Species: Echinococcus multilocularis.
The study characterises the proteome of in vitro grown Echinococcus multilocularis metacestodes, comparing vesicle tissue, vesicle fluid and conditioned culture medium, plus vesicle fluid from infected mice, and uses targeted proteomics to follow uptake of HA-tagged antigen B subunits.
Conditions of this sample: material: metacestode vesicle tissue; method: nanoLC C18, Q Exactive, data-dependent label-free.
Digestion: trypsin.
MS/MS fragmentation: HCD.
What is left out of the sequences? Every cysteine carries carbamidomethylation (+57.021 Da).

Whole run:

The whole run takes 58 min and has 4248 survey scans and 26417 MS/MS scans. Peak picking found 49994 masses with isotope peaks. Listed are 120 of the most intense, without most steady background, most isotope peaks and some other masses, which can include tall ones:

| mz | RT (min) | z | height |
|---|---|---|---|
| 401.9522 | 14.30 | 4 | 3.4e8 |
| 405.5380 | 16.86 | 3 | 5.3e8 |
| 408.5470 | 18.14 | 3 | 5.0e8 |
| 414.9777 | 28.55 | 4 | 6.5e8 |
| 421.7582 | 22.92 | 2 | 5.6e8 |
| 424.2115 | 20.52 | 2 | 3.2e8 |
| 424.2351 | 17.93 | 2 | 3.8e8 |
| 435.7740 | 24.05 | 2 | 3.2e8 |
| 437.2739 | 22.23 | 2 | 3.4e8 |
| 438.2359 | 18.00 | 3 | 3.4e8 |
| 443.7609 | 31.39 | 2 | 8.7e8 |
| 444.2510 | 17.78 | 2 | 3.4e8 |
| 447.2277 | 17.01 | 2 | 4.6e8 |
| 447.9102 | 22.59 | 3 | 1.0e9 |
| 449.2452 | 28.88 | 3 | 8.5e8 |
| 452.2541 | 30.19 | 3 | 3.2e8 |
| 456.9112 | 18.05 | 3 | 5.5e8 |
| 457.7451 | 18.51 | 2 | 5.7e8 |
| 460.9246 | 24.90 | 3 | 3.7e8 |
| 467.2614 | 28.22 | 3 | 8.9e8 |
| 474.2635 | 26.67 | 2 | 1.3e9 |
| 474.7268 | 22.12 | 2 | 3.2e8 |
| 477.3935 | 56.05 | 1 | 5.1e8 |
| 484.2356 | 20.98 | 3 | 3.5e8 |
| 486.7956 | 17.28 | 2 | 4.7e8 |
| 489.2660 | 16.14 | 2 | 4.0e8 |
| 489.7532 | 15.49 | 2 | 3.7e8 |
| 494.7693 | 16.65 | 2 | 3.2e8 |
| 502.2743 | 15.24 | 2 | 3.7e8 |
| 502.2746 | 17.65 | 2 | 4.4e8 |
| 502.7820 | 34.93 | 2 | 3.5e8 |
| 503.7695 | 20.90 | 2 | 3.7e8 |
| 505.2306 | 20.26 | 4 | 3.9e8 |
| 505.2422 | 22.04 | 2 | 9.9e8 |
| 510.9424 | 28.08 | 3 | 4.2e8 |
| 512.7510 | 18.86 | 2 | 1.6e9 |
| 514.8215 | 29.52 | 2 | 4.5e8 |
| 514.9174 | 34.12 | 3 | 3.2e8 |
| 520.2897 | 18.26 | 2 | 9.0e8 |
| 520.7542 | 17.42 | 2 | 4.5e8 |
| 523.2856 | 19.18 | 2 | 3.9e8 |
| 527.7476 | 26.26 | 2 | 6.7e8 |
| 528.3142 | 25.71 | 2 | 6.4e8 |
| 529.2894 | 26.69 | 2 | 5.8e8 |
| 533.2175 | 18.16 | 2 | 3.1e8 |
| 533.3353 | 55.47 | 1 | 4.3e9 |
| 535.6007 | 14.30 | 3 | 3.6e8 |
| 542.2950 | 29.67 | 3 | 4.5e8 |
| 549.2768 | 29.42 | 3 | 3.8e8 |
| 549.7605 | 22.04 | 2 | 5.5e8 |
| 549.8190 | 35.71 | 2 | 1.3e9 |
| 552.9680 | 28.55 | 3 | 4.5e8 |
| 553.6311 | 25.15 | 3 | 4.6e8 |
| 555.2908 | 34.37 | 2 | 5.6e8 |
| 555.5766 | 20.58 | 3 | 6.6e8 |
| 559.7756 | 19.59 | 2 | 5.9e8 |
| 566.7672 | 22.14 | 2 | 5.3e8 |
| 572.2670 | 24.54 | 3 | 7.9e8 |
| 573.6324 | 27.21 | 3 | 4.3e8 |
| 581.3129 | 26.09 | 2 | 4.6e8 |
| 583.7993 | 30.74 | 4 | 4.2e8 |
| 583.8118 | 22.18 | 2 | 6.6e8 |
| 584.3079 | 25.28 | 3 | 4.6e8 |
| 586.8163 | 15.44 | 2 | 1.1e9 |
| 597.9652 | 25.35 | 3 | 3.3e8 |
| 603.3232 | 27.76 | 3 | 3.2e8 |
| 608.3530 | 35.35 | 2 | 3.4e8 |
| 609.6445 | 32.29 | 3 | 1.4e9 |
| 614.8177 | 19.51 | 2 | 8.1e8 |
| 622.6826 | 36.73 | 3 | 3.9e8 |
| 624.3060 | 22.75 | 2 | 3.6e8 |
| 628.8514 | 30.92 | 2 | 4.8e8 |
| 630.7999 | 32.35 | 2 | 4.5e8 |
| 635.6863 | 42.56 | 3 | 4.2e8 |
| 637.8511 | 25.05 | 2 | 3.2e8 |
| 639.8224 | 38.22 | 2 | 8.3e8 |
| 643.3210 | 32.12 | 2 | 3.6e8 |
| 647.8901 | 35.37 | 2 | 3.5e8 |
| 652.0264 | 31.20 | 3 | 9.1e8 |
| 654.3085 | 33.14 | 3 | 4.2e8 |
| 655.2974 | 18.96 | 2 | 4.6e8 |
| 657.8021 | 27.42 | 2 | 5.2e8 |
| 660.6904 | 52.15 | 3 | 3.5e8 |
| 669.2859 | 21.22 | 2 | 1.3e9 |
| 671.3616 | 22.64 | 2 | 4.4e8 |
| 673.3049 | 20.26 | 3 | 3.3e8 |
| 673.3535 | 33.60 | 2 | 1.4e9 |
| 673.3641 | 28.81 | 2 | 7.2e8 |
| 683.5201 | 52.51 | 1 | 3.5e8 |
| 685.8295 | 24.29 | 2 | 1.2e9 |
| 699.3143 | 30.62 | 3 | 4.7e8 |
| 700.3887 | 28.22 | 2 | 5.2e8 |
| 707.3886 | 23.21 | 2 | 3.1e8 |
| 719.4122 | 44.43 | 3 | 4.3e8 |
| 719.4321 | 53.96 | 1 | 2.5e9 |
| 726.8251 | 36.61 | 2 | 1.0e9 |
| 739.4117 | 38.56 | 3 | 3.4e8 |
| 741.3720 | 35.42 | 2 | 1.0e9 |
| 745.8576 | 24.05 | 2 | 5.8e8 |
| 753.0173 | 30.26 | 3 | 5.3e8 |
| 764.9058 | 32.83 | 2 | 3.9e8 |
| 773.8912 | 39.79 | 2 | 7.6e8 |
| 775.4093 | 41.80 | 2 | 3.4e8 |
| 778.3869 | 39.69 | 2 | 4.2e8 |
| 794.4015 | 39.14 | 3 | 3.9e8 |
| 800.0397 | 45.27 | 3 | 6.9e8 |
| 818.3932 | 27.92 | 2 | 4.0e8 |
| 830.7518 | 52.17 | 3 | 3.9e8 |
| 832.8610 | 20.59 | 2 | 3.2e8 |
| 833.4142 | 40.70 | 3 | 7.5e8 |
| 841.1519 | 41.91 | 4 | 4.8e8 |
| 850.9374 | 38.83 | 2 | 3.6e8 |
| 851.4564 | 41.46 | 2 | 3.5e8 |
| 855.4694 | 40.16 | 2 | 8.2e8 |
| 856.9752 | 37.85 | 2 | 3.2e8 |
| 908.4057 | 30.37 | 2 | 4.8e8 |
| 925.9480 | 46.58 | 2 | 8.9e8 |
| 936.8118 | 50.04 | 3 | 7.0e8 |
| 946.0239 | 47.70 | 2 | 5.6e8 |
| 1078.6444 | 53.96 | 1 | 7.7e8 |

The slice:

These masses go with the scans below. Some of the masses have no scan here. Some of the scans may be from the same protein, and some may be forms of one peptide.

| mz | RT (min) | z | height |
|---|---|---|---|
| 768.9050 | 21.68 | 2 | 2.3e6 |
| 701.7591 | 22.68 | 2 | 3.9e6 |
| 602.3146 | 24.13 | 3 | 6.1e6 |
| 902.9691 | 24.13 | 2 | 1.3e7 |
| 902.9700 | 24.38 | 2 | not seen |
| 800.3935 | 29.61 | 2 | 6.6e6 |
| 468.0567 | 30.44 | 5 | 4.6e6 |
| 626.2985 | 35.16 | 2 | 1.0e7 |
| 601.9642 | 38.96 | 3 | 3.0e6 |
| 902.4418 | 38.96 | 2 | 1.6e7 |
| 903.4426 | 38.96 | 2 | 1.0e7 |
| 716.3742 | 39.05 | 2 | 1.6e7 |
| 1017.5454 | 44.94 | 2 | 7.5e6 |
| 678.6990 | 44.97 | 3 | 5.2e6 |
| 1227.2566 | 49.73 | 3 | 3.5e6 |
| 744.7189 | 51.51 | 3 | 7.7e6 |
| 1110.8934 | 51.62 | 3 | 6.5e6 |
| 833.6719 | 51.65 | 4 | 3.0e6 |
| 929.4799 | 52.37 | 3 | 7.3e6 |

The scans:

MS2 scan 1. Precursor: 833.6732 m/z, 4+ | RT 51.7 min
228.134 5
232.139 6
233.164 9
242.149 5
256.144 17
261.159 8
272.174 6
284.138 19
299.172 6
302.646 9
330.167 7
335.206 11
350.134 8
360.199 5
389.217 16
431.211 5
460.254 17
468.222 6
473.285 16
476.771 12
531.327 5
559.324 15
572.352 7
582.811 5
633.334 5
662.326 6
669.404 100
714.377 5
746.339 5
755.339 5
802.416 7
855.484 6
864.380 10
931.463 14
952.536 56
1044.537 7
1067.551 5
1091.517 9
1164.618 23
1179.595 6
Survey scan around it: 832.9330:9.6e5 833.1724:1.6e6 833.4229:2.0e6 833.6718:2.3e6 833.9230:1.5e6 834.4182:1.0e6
Putative IDs:
1) FLQAVGCCSASLNTLLSELTPDPWPVLQGR at M+2 [90%]
From: Protein transport protein SEC23 (EmuJ_000529300, A0A068Y4C2)
Fragment matches:
228.134 5 internal-LN
232.139 6 y2
233.164 9 a2
242.149 5 internal-LQ
256.144 17 internal-PW-CO
261.159 8 b2
272.174 6 ?
284.138 19 internal-PW
299.172 6 internal-QAV
302.646 9 ?
330.167 7 internal-LSE
335.206 11 y6^2
350.134 8 ?
360.199 5 y3
389.217 16 b3
431.211 5 internal-SELT
460.254 17 b4
468.222 6 ?
473.285 16 y4
476.771 12 y8^2
531.327 5 a5
559.324 15 b5
572.352 7 y5
582.811 5 y10^2
633.334 5 y11^2
662.326 6 ?
669.404 100 y6
714.377 5 ?
746.339 5 ?
755.339 5 ?
802.416 7 ?
855.484 6 y7
864.380 10 ?
931.463 14 ?
952.536 56 y8
1044.537 7 ?
1067.551 5 y9
1091.517 9 ?
1164.618 23 y10
1179.595 6 ?

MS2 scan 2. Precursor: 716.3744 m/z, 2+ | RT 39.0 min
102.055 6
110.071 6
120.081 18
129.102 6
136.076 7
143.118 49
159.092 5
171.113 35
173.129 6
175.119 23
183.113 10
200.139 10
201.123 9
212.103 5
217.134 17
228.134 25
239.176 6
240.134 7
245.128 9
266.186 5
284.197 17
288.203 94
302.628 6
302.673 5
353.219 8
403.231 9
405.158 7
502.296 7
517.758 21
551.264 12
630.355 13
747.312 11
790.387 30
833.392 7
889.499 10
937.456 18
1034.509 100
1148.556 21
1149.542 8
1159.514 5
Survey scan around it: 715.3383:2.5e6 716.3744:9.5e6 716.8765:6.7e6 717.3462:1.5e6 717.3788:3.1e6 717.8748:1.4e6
Putative IDs:
1) GILNPFCQVDIR [99%]
From: Protein transport protein SEC23 (EmuJ_000529300, A0A068Y4C2)
Fragment matches:
102.055 6 ?
110.071 6 ?
120.081 18 F immonium
129.102 6 ?
136.076 7 ?
143.118 49 a2
159.092 5 ?
171.113 35 b2
173.129 6 ?
175.119 23 y1
183.113 10 ?
200.139 10 internal-LN-CO
201.123 9 ?
212.103 5 internal-NP
217.134 17 internal-PF-CO
228.134 25 internal-LN
239.176 6 ?
240.134 7 ?
245.128 9 internal-PF
266.186 5 b3-H2O
284.197 17 b3
288.203 94 y2
302.628 6 ?
302.673 5 ?
353.219 8 ?
403.231 9 y3
405.158 7 internal-PFC
502.296 7 y4
517.758 21 y8^2
551.264 12 ?
630.355 13 y5
747.312 11 internal-PFCQVD
790.387 30 y6
833.392 7 ?
889.499 10 ?
937.456 18 y7
1034.509 100 y8
1148.556 21 y9
1149.542 8 ?
1159.514 5 ?

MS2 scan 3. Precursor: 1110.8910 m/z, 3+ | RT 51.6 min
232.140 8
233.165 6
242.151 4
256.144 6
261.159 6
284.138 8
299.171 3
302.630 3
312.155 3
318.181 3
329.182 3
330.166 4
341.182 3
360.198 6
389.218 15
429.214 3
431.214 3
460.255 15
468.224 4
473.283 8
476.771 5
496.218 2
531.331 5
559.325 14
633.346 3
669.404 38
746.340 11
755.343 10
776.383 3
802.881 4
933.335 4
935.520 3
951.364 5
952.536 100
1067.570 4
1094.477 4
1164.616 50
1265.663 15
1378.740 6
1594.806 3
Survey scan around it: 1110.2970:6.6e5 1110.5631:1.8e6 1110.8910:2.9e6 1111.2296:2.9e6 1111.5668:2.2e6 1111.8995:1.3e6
Putative IDs:
1) FLQAVGCCSASLNTLLSELTPDPWPVLQGR at M+1 [90%]
2) FLQAVGCCSASLN(deam)TLLSELTPDPWPVLQGR [10%]
From: Protein transport protein SEC23 (EmuJ_000529300, A0A068Y4C2)
Fragment matches (top candidate):
232.140 8 y2
233.165 6 a2
242.151 4 internal-LQ
256.144 6 internal-PW-CO
261.159 6 b2
284.138 8 internal-PW
299.171 3 internal-QAV
302.630 3 ?
312.155 3 internal-LSE-H2O
318.181 3 ?
329.182 3 internal-LNT
330.166 4 internal-LSE
341.182 3 ?
360.198 6 y3
389.218 15 b3
429.214 3 ?
431.214 3 internal-SELT
460.255 15 b4
468.224 4 ?
473.283 8 y4
476.771 5 y8^2
496.218 2 internal-PDPW
531.331 5 a5
559.325 14 b5
633.346 3 ?
669.404 38 y6
746.340 11 ?
755.343 10 ?
776.383 3 b7
802.881 4 ?
933.335 4 ?
935.520 3 ?
951.364 5 ?
952.536 100 y8
1067.570 4 y9
1094.477 4 b10
1164.616 50 y10
1265.663 15 y11
1378.740 6 y12
1594.806 3 y14

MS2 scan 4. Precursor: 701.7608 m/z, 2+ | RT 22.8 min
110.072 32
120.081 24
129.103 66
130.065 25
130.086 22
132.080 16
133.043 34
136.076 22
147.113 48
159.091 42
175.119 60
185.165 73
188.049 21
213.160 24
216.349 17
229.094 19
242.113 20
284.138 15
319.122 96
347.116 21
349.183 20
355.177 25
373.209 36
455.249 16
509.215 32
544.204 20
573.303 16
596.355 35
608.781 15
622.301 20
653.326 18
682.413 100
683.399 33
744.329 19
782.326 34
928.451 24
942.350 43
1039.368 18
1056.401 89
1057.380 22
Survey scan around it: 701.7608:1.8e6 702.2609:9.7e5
Putative IDs:
1) CWNCCLCSSR [99%]
From: Protein transport protein SEC23 (EmuJ_000529300, A0A068Y4C2)
Fragment matches:
110.072 32 ?
120.081 24 ?
129.103 66 ?
130.065 25 ?
130.086 22 ?
132.080 16 ?
133.043 34 a1
136.076 22 ?
147.113 48 ?
159.091 42 W immonium
175.119 60 y1
185.165 73 ?
188.049 21 ?
213.160 24 ?
216.349 17 ?
229.094 19 ?
242.113 20 ?
284.138 15 ?
319.122 96 a2
347.116 21 b2
349.183 20 y3
355.177 25 ?
373.209 36 ?
455.249 16 ?
509.215 32 y4
544.204 20 ?
573.303 16 ?
596.355 35 ?
608.781 15 ?
622.301 20 y5
653.326 18 ?
682.413 100 ?
683.399 33 ?
744.329 19 ?
782.326 34 y6
928.451 24 ?
942.350 43 y7
1039.368 18 y8-NH3
1056.401 89 y8
1057.380 22 ?

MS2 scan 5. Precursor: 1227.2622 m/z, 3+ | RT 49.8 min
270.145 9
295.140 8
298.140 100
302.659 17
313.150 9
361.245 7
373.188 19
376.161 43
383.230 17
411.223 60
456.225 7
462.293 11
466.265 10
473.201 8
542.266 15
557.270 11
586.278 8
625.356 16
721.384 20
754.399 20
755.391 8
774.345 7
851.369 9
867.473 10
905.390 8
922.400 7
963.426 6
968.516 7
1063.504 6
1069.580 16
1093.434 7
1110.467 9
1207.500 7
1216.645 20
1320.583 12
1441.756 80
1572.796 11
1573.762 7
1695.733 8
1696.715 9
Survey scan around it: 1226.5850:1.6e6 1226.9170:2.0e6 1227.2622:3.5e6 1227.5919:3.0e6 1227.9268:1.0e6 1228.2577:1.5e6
Putative IDs:
1) NNFPSQYAGMTEQNLPAELMPQFTTIEYTITK at M+2 [85%]
2) none of these [15%]
From: Protein transport protein SEC23 (EmuJ_000529300, A0A068Y4C2)
Fragment matches:
270.145 9 ?
295.140 8 internal-PSQ-H2O
298.140 100 internal-PAE
302.659 17 ?
313.150 9 internal-PSQ
361.245 7 y3
373.188 19 internal-PQF
376.161 43 b3
383.230 17 ?
411.223 60 internal-LPAE
456.225 7 ?
462.293 11 y4
466.265 10 ?
473.201 8 internal-TEQN
542.266 15 internal-PAELM
557.270 11 ?
586.278 8 ?
625.356 16 y5
721.384 20 y12^2
754.399 20 y6
755.391 8 ?
774.345 7 ?
851.369 9 b7
867.473 10 y7
905.390 8 ?
922.400 7 b8
963.426 6 ?
968.516 7 ?
1063.504 6 ?
1069.580 16 y9
1093.434 7 b10-NH3
1110.467 9 b10
1207.500 7 ?
1216.645 20 y10
1320.583 12 ?
1441.756 80 y12
1572.796 11 y13
1573.762 7 ?
1695.733 8 b15
1696.715 9 ?

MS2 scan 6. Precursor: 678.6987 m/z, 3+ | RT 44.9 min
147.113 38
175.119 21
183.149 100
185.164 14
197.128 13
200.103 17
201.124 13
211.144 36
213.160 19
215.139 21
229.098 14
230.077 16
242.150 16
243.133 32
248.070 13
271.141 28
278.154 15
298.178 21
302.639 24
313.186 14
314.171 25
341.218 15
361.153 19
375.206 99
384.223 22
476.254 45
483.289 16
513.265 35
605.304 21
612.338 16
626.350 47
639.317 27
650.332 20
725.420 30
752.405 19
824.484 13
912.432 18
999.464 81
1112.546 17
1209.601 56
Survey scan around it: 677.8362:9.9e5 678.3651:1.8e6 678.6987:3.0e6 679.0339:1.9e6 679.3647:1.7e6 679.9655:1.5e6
Putative IDs:
1) LEAAQLVVPISCLYTPMK at M+1 [99%]
From: Protein transport protein SEC23 (EmuJ_000529300, A0A068Y4C2)
Fragment matches:
147.113 38 y1
175.119 21 ?
183.149 100 internal-PI-CO
185.164 14 internal-LV-CO
197.128 13 internal-VP
200.103 17 internal-AQ
201.124 13 internal-IS
211.144 36 internal-PI
213.160 19 internal-LV
215.139 21 a2
229.098 14 ?
230.077 16 ?
242.150 16 internal-QL
243.133 32 b2
248.070 13 internal-SC
271.141 28 internal-AAQ
278.154 15 y2
298.178 21 internal-PIS
302.639 24 ?
313.186 14 internal-AQL
314.171 25 b3
341.218 15 internal-QLV
361.153 19 internal-ISC
375.206 99 y3
384.223 22 internal-AAQL
476.254 45 y4
483.289 16 ?
513.265 35 b5
605.304 21 y10^2
612.338 16 ?
626.350 47 b6
639.317 27 y5
650.332 20 ?
725.420 30 b7
752.405 19 y6
824.484 13 b8
912.432 18 y7
999.464 81 y8
1112.546 17 y9
1209.601 56 y10

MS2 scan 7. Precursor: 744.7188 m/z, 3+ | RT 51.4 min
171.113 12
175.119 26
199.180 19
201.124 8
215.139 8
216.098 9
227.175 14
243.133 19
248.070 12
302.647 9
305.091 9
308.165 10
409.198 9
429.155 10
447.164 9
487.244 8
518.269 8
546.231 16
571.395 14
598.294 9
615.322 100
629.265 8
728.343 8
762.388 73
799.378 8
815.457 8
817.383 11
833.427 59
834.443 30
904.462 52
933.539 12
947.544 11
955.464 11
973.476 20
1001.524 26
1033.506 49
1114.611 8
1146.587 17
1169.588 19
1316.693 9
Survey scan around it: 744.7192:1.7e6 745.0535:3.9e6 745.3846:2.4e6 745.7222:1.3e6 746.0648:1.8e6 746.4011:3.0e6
Putative IDs:
1) SCGAAVSIAVGLLEAAFPNTGAR [99%]
From: Protein transport protein SEC23 (EmuJ_000529300, A0A068Y4C2)
Fragment matches:
171.113 12 internal-AV
175.119 26 y1
199.180 19 internal-LL-CO
201.124 8 internal-SI
215.139 8 internal-LE-CO
216.098 9 internal-NT
227.175 14 internal-LL
243.133 19 internal-LE
248.070 12 b2
302.647 9 ?
305.091 9 b3
308.165 10 y6^2
409.198 9 ?
429.155 10 b5-H2O
447.164 9 b5
487.244 8 ?
518.269 8 y5
546.231 16 b6
571.395 14 ?
598.294 9 y6-NH3
615.322 100 y6
629.265 8 ?
728.343 8 b8-H2O
762.388 73 y7
799.378 8 b9-H2O
815.457 8 ?
817.383 11 b9
833.427 59 y8
834.443 30 ?
904.462 52 y9
933.539 12 ?
947.544 11 ?
955.464 11 b11-H2O
973.476 20 b11
1001.524 26 ?
1033.506 49 y10
1114.611 8 ?
1146.587 17 y11
1169.588 19 ?
1316.693 9 y13

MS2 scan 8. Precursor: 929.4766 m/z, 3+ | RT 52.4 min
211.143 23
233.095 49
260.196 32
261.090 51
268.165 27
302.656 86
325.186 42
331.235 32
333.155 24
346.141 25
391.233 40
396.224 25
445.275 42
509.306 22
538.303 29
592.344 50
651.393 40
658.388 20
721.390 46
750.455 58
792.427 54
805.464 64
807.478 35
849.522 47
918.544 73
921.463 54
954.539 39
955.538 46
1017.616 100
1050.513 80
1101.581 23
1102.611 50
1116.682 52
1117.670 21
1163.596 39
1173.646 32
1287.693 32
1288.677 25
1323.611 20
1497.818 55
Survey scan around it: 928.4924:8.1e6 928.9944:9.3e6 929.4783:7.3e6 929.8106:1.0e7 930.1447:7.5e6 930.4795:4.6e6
Putative IDs:
1) APVPPPVFLVVMDTCLEEAEFNALK [99%]
From: Protein transport protein SEC23 (EmuJ_000529300, A0A068Y4C2)
Fragment matches:
211.143 23 ?
233.095 49 ?
260.196 32 y2
261.090 51 ?
268.165 27 b3
302.656 86 ?
325.186 42 ?
331.235 32 y3
333.155 24 internal-FNA
346.141 25 internal-VMD
391.233 40 internal-PVPP
396.224 25 ?
445.275 42 y4
509.306 22 ?
538.303 29 internal-PPPVF
592.344 50 y5
651.393 40 ?
658.388 20 b7
721.390 46 y6
750.455 58 ?
792.427 54 y7
805.464 64 b8
807.478 35 ?
849.522 47 ?
918.544 73 b9
921.463 54 y8
954.539 39 ?
955.538 46 ?
1017.616 100 b10
1050.513 80 y9
1101.581 23 ?
1102.611 50 ?
1116.682 52 b11
1117.670 21 ?
1163.596 39 y10
1173.646 32 ?
1287.693 32 ?
1288.677 25 ?
1323.611 20 y11
1497.818 55 ?

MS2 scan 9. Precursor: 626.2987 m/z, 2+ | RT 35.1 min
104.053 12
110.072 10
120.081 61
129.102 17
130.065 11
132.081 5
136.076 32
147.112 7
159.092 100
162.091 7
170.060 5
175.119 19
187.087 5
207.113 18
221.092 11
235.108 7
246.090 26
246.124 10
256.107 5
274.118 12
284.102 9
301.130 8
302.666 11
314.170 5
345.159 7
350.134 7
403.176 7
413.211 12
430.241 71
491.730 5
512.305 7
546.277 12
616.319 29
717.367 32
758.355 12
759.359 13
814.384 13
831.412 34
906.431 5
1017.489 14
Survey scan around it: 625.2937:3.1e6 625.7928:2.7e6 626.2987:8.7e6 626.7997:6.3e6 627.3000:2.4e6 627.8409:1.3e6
Putative IDs:
1) FSWNTWPASR [99%]
From: Protein transport protein SEC23 (EmuJ_000529300, A0A068Y4C2)
Fragment matches:
104.053 12 ?
110.072 10 ?
120.081 61 F immonium
129.102 17 ?
130.065 11 ?
132.081 5 ?
136.076 32 ?
147.112 7 ?
159.092 100 W immonium
162.091 7 ?
170.060 5 ?
175.119 19 y1
187.087 5 ?
207.113 18 a2
221.092 11 ?
235.108 7 b2
246.090 26 ?
246.124 10 internal-SW-CO
256.107 5 internal-SW-H2O
274.118 12 internal-SW
284.102 9 ?
301.130 8 internal-WN
302.666 11 ?
314.170 5 ?
345.159 7 ?
350.134 7 ?
403.176 7 b3-H2O
413.211 12 y4-NH3
430.241 71 y4
491.730 5 ?
512.305 7 ?
546.277 12 ?
616.319 29 y5
717.367 32 y6
758.355 12 ?
759.359 13 ?
814.384 13 y7-NH3
831.412 34 y7
906.431 5 ?
1017.489 14 y8

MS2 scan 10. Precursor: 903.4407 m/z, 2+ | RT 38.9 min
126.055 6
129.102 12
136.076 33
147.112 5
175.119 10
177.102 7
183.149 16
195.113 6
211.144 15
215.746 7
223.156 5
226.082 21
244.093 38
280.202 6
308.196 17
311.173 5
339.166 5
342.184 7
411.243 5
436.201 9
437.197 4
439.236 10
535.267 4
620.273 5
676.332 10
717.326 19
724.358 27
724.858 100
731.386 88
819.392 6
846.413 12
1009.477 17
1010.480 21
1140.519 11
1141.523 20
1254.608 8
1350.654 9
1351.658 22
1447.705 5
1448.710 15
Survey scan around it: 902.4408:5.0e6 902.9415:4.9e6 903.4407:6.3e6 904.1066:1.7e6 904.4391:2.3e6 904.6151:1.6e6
Putative IDs:
1) ENLPPLMYDPVVCTR at M+2 [99%]
From: Protein transport protein SEC23 (EmuJ_000529300, A0A068Y4C2)
Fragment matches:
126.055 6 ?
129.102 12 ?
136.076 33 Y immonium
147.112 5 ?
175.119 10 y1
177.102 7 ?
183.149 16 internal-LP-CO
195.113 6 internal-PP
211.144 15 internal-LP
215.746 7 ?
223.156 5 ?
226.082 21 b2-H2O
244.093 38 b2
280.202 6 ?
308.196 17 internal-LPP
311.173 5 ?
339.166 5 b3-H2O
342.184 7 internal-PLM
411.243 5 ?
436.201 9 y3
437.197 4 ?
439.236 10 internal-PPLM
535.267 4 y4
620.273 5 internal-PLMYD
676.332 10 ?
717.326 19 internal-PPLMYD
724.358 27 y12^2
724.858 100 y12^2 iso1
731.386 88 y6
819.392 6 ?
846.413 12 y7
1009.477 17 y8
1010.480 21 y8 iso1
1140.519 11 y9
1141.523 20 y9 iso1
1254.608 8 ?
1350.654 9 y11
1351.658 22 b12-NH3
1447.705 5 y12
1448.710 15 y12 iso1

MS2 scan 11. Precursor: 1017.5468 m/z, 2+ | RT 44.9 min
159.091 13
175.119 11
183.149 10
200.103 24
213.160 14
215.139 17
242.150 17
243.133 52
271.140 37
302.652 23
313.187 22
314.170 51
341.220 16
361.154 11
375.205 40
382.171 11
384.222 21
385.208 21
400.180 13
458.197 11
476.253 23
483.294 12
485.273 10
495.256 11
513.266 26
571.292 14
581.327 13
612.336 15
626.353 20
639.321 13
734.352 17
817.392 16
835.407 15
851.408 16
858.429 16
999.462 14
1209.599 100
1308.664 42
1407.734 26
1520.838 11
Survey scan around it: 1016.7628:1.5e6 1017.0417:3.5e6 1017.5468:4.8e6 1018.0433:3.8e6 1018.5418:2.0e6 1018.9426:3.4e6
Putative IDs:
1) LEAAQLVVPISCLYTPMK at M+1 [99%]
From: Protein transport protein SEC23 (EmuJ_000529300, A0A068Y4C2)
Fragment matches:
159.091 13 ?
175.119 11 ?
183.149 10 ?
200.103 24 internal-AQ
213.160 14 internal-LV
215.139 17 a2
242.150 17 internal-QL
243.133 52 b2
271.140 37 internal-AAQ
302.652 23 ?
313.187 22 internal-AQL
314.170 51 b3
341.220 16 internal-QLV
361.154 11 internal-ISC
375.205 40 y3
382.171 11 ?
384.222 21 internal-AAQL
385.208 21 b4
400.180 13 internal-EAAQ
458.197 11 ?
476.253 23 y4
483.294 12 ?
485.273 10 a5
495.256 11 b5-H2O
513.266 26 b5
571.292 14 internal-PISCL
581.327 13 ?
612.336 15 ?
626.353 20 b6
639.321 13 y5
734.352 17 internal-PISCLY
817.392 16 ?
835.407 15 ?
851.408 16 ?
858.429 16 ?
999.462 14 y8
1209.599 100 y10
1308.664 42 y11
1407.734 26 y12
1520.838 11 ?

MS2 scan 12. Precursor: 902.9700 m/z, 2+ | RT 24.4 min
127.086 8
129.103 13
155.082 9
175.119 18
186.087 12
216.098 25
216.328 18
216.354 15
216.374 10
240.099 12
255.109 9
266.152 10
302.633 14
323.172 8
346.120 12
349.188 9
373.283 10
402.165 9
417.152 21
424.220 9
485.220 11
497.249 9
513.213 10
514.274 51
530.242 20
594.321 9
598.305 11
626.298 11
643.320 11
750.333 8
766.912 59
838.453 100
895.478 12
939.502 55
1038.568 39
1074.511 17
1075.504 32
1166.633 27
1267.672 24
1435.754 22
Putative IDs:
1) NTGPPATQVTPGGLPQNR [99%]
From: Protein transport protein SEC23 (EmuJ_000529300, A0A068Y4C2)
Fragment matches:
127.086 8 internal-GP-CO
129.103 13 ?
155.082 9 internal-GP
175.119 18 y1
186.087 12 ?
216.098 25 b2
216.328 18 ?
216.354 15 ?
216.374 10 ?
240.099 12 ?
255.109 9 b3-H2O
266.152 10 internal-PPA
302.633 14 ?
323.172 8 internal-GPPA
346.120 12 ?
349.188 9 ?
373.283 10 ?
402.165 9 ?
417.152 21 ?
424.220 9 ?
485.220 11 ?
497.249 9 y4-NH3
513.213 10 ?
514.274 51 y4
530.242 20 ?
594.321 9 internal-PPATQV
598.305 11 ?
626.298 11 ?
643.320 11 ?
750.333 8 b8-NH3
766.912 59 y15^2
838.453 100 y8
895.478 12 ?
939.502 55 y9
1038.568 39 y10
1074.511 17 ?
1075.504 32 ?
1166.633 27 y11
1267.672 24 y12
1435.754 22 y14

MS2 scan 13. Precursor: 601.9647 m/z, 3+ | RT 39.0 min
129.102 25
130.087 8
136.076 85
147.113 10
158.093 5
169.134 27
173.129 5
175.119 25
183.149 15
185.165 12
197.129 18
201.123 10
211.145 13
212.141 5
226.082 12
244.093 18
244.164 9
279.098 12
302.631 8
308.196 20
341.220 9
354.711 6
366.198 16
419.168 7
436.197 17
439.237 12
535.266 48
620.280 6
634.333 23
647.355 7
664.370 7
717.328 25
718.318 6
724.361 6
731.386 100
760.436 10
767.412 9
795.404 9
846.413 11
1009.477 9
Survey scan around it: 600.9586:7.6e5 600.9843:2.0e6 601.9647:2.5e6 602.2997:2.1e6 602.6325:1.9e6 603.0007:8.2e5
Putative IDs:
1) ENLPPLMYDPVVCTR [99%]
From: Protein transport protein SEC23 (EmuJ_000529300, A0A068Y4C2)
Fragment matches:
129.102 25 ?
130.087 8 ?
136.076 85 Y immonium
147.113 10 ?
158.093 5 y1-NH3
169.134 27 internal-PV-CO
173.129 5 ?
175.119 25 y1
183.149 15 internal-LP-CO
185.165 12 ?
197.129 18 internal-PV
201.123 10 ?
211.145 13 internal-LP
212.141 5 ?
226.082 12 b2-H2O
244.093 18 b2
244.164 9 ?
279.098 12 internal-YD
302.631 8 ?
308.196 20 internal-LPP
341.220 9 ?
354.711 6 ?
366.198 16 y6^2
419.168 7 y3-NH3
436.197 17 y3
439.237 12 internal-PPLM
535.266 48 y4
620.280 6 ?
634.333 23 y5
647.355 7 ?
664.370 7 b6
717.328 25 internal-PPLMYD
718.318 6 ?
724.361 6 y12^2
731.386 100 y6
760.436 10 ?
767.412 9 a7
795.404 9 b7
846.413 11 y7
1009.477 9 y8

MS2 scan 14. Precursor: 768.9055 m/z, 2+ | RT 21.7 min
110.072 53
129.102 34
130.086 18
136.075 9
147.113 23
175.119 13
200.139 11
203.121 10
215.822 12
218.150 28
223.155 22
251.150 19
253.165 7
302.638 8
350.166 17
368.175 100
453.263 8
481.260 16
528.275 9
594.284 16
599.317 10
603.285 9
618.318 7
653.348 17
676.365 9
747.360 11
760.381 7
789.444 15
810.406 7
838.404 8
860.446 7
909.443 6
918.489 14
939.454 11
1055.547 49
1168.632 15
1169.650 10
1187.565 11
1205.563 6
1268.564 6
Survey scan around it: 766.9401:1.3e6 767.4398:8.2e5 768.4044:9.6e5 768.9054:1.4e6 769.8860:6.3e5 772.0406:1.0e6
Putative IDs:
1) MVHIHELNSGSIAK at M+1 [99%]
From: Protein transport protein SEC23 (EmuJ_000529300, A0A068Y4C2)
Fragment matches:
110.072 53 H immonium
129.102 34 y1-H2O
130.086 18 y1-NH3
136.075 9 ?
147.113 23 y1
175.119 13 ?
200.139 11 y2-H2O
203.121 10 a2
215.822 12 ?
218.150 28 y2
223.155 22 internal-HI-CO
251.150 19 internal-HI
253.165 7 ?
302.638 8 ?
350.166 17 b3-H2O
368.175 100 b3
453.263 8 a4
481.260 16 b4
528.275 9 y10^2
594.284 16 b11-H2O^2
599.317 10 ?
603.285 9 b11^2
618.318 7 b5
653.348 17 y12^2
676.365 9 y7
747.360 11 b6
760.381 7 ?
789.444 15 y8
810.406 7 ?
838.404 8 ?
860.446 7 b7
909.443 6 ?
918.489 14 y9
939.454 11 ?
1055.547 49 y10
1168.632 15 y11
1169.650 10 ?
1187.565 11 b11-H2O
1205.563 6 b11
1268.564 6 ?

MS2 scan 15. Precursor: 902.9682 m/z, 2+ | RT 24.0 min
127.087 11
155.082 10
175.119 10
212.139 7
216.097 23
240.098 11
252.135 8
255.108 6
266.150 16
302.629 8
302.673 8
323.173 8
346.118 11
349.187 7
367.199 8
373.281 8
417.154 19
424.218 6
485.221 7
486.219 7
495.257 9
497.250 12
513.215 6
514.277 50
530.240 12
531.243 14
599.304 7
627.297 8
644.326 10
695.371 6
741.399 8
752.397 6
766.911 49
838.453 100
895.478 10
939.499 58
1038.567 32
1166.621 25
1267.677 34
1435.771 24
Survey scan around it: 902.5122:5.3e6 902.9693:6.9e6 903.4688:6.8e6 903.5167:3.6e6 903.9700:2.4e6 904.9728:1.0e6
Same precursor as scan 12 and at about the same time. Shared peaks include that scan's y4, y8, y9, y10, y11, y12, y14 and y15^2.
Putative IDs:
1) NTGPPATQVTPGGLPQNR [99%]
From: Protein transport protein SEC23 (EmuJ_000529300, A0A068Y4C2)
Fragment matches:
127.087 11 internal-GP-CO
155.082 10 internal-GP
175.119 10 y1
212.139 7 ?
216.097 23 b2
240.098 11 ?
252.135 8 internal-GPP
255.108 6 b3-H2O
266.150 16 internal-PPA
302.629 8 ?
302.673 8 ?
323.173 8 internal-GPPA
346.118 11 ?
349.187 7 ?
367.199 8 internal-PPAT
373.281 8 ?
417.154 19 ?
424.218 6 ?
485.221 7 ?
486.219 7 ?
495.257 9 internal-PPATQ
497.250 12 y4-NH3
513.215 6 ?
514.277 50 y4
530.240 12 ?
531.243 14 ?
599.304 7 ?
627.297 8 ?
644.326 10 ?
695.371 6 ?
741.399 8 y7
752.397 6 ?
766.911 49 y15^2
838.453 100 y8
895.478 10 ?
939.499 58 y9
1038.567 32 y10
1166.621 25 y11
1267.677 34 y12
1435.771 24 y14

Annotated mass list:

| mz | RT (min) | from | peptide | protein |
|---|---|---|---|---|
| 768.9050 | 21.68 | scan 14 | MVHIHELNSGSIAK at M+1 | Protein transport protein SEC23 (A0A068Y4C2) |
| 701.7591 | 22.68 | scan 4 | CWNCCLCSSR | Protein transport protein SEC23 (A0A068Y4C2) |
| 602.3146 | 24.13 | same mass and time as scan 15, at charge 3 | NTGPPATQVTPGGLPQNR | Protein transport protein SEC23 (A0A068Y4C2) |
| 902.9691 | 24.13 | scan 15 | NTGPPATQVTPGGLPQNR | Protein transport protein SEC23 (A0A068Y4C2) |
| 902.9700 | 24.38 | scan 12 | NTGPPATQVTPGGLPQNR | Protein transport protein SEC23 (A0A068Y4C2) |
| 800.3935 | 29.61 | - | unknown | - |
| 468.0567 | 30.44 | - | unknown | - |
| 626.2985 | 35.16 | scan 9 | FSWNTWPASR | Protein transport protein SEC23 (A0A068Y4C2) |
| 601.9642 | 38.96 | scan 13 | ENLPPLMYDPVVCTR | Protein transport protein SEC23 (A0A068Y4C2) |
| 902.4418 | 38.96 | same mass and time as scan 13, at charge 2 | ENLPPLMYDPVVCTR | Protein transport protein SEC23 (A0A068Y4C2) |
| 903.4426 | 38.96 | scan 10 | ENLPPLMYDPVVCTR at M+2 | Protein transport protein SEC23 (A0A068Y4C2) |
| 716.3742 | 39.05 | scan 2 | GILNPFCQVDIR | Protein transport protein SEC23 (A0A068Y4C2) |
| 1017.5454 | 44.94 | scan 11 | LEAAQLVVPISCLYTPMK at M+1 | Protein transport protein SEC23 (A0A068Y4C2) |
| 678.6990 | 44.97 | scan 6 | LEAAQLVVPISCLYTPMK at M+1 | Protein transport protein SEC23 (A0A068Y4C2) |
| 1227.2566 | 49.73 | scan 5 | NNFPSQYAGMTEQNLPAELMPQFTTIEYTITK at M+2 | Protein transport protein SEC23 (A0A068Y4C2) |
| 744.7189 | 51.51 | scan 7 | SCGAAVSIAVGLLEAAFPNTGAR | Protein transport protein SEC23 (A0A068Y4C2) |
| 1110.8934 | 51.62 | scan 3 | FLQAVGCCSASLNTLLSELTPDPWPVLQGR at M+1 | Protein transport protein SEC23 (A0A068Y4C2) |
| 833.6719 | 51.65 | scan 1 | FLQAVGCCSASLNTLLSELTPDPWPVLQGR at M+2 | Protein transport protein SEC23 (A0A068Y4C2) |
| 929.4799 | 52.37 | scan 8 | APVPPPVFLVVMDTCLEEAEFNALK | Protein transport protein SEC23 (A0A068Y4C2) |

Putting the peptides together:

- Scans 1, 2, 3, 4, 5, 6, 7, 8, 9, 10, 11, 12, 13, 14 and 15: 11 peptides of Protein transport protein SEC23 (EmuJ_000529300, A0A068Y4C2). These scans cover residues 19-46, 49-63, 66-77, 80-146, 170-183, 213-260 and 265-287 of its 771 residues.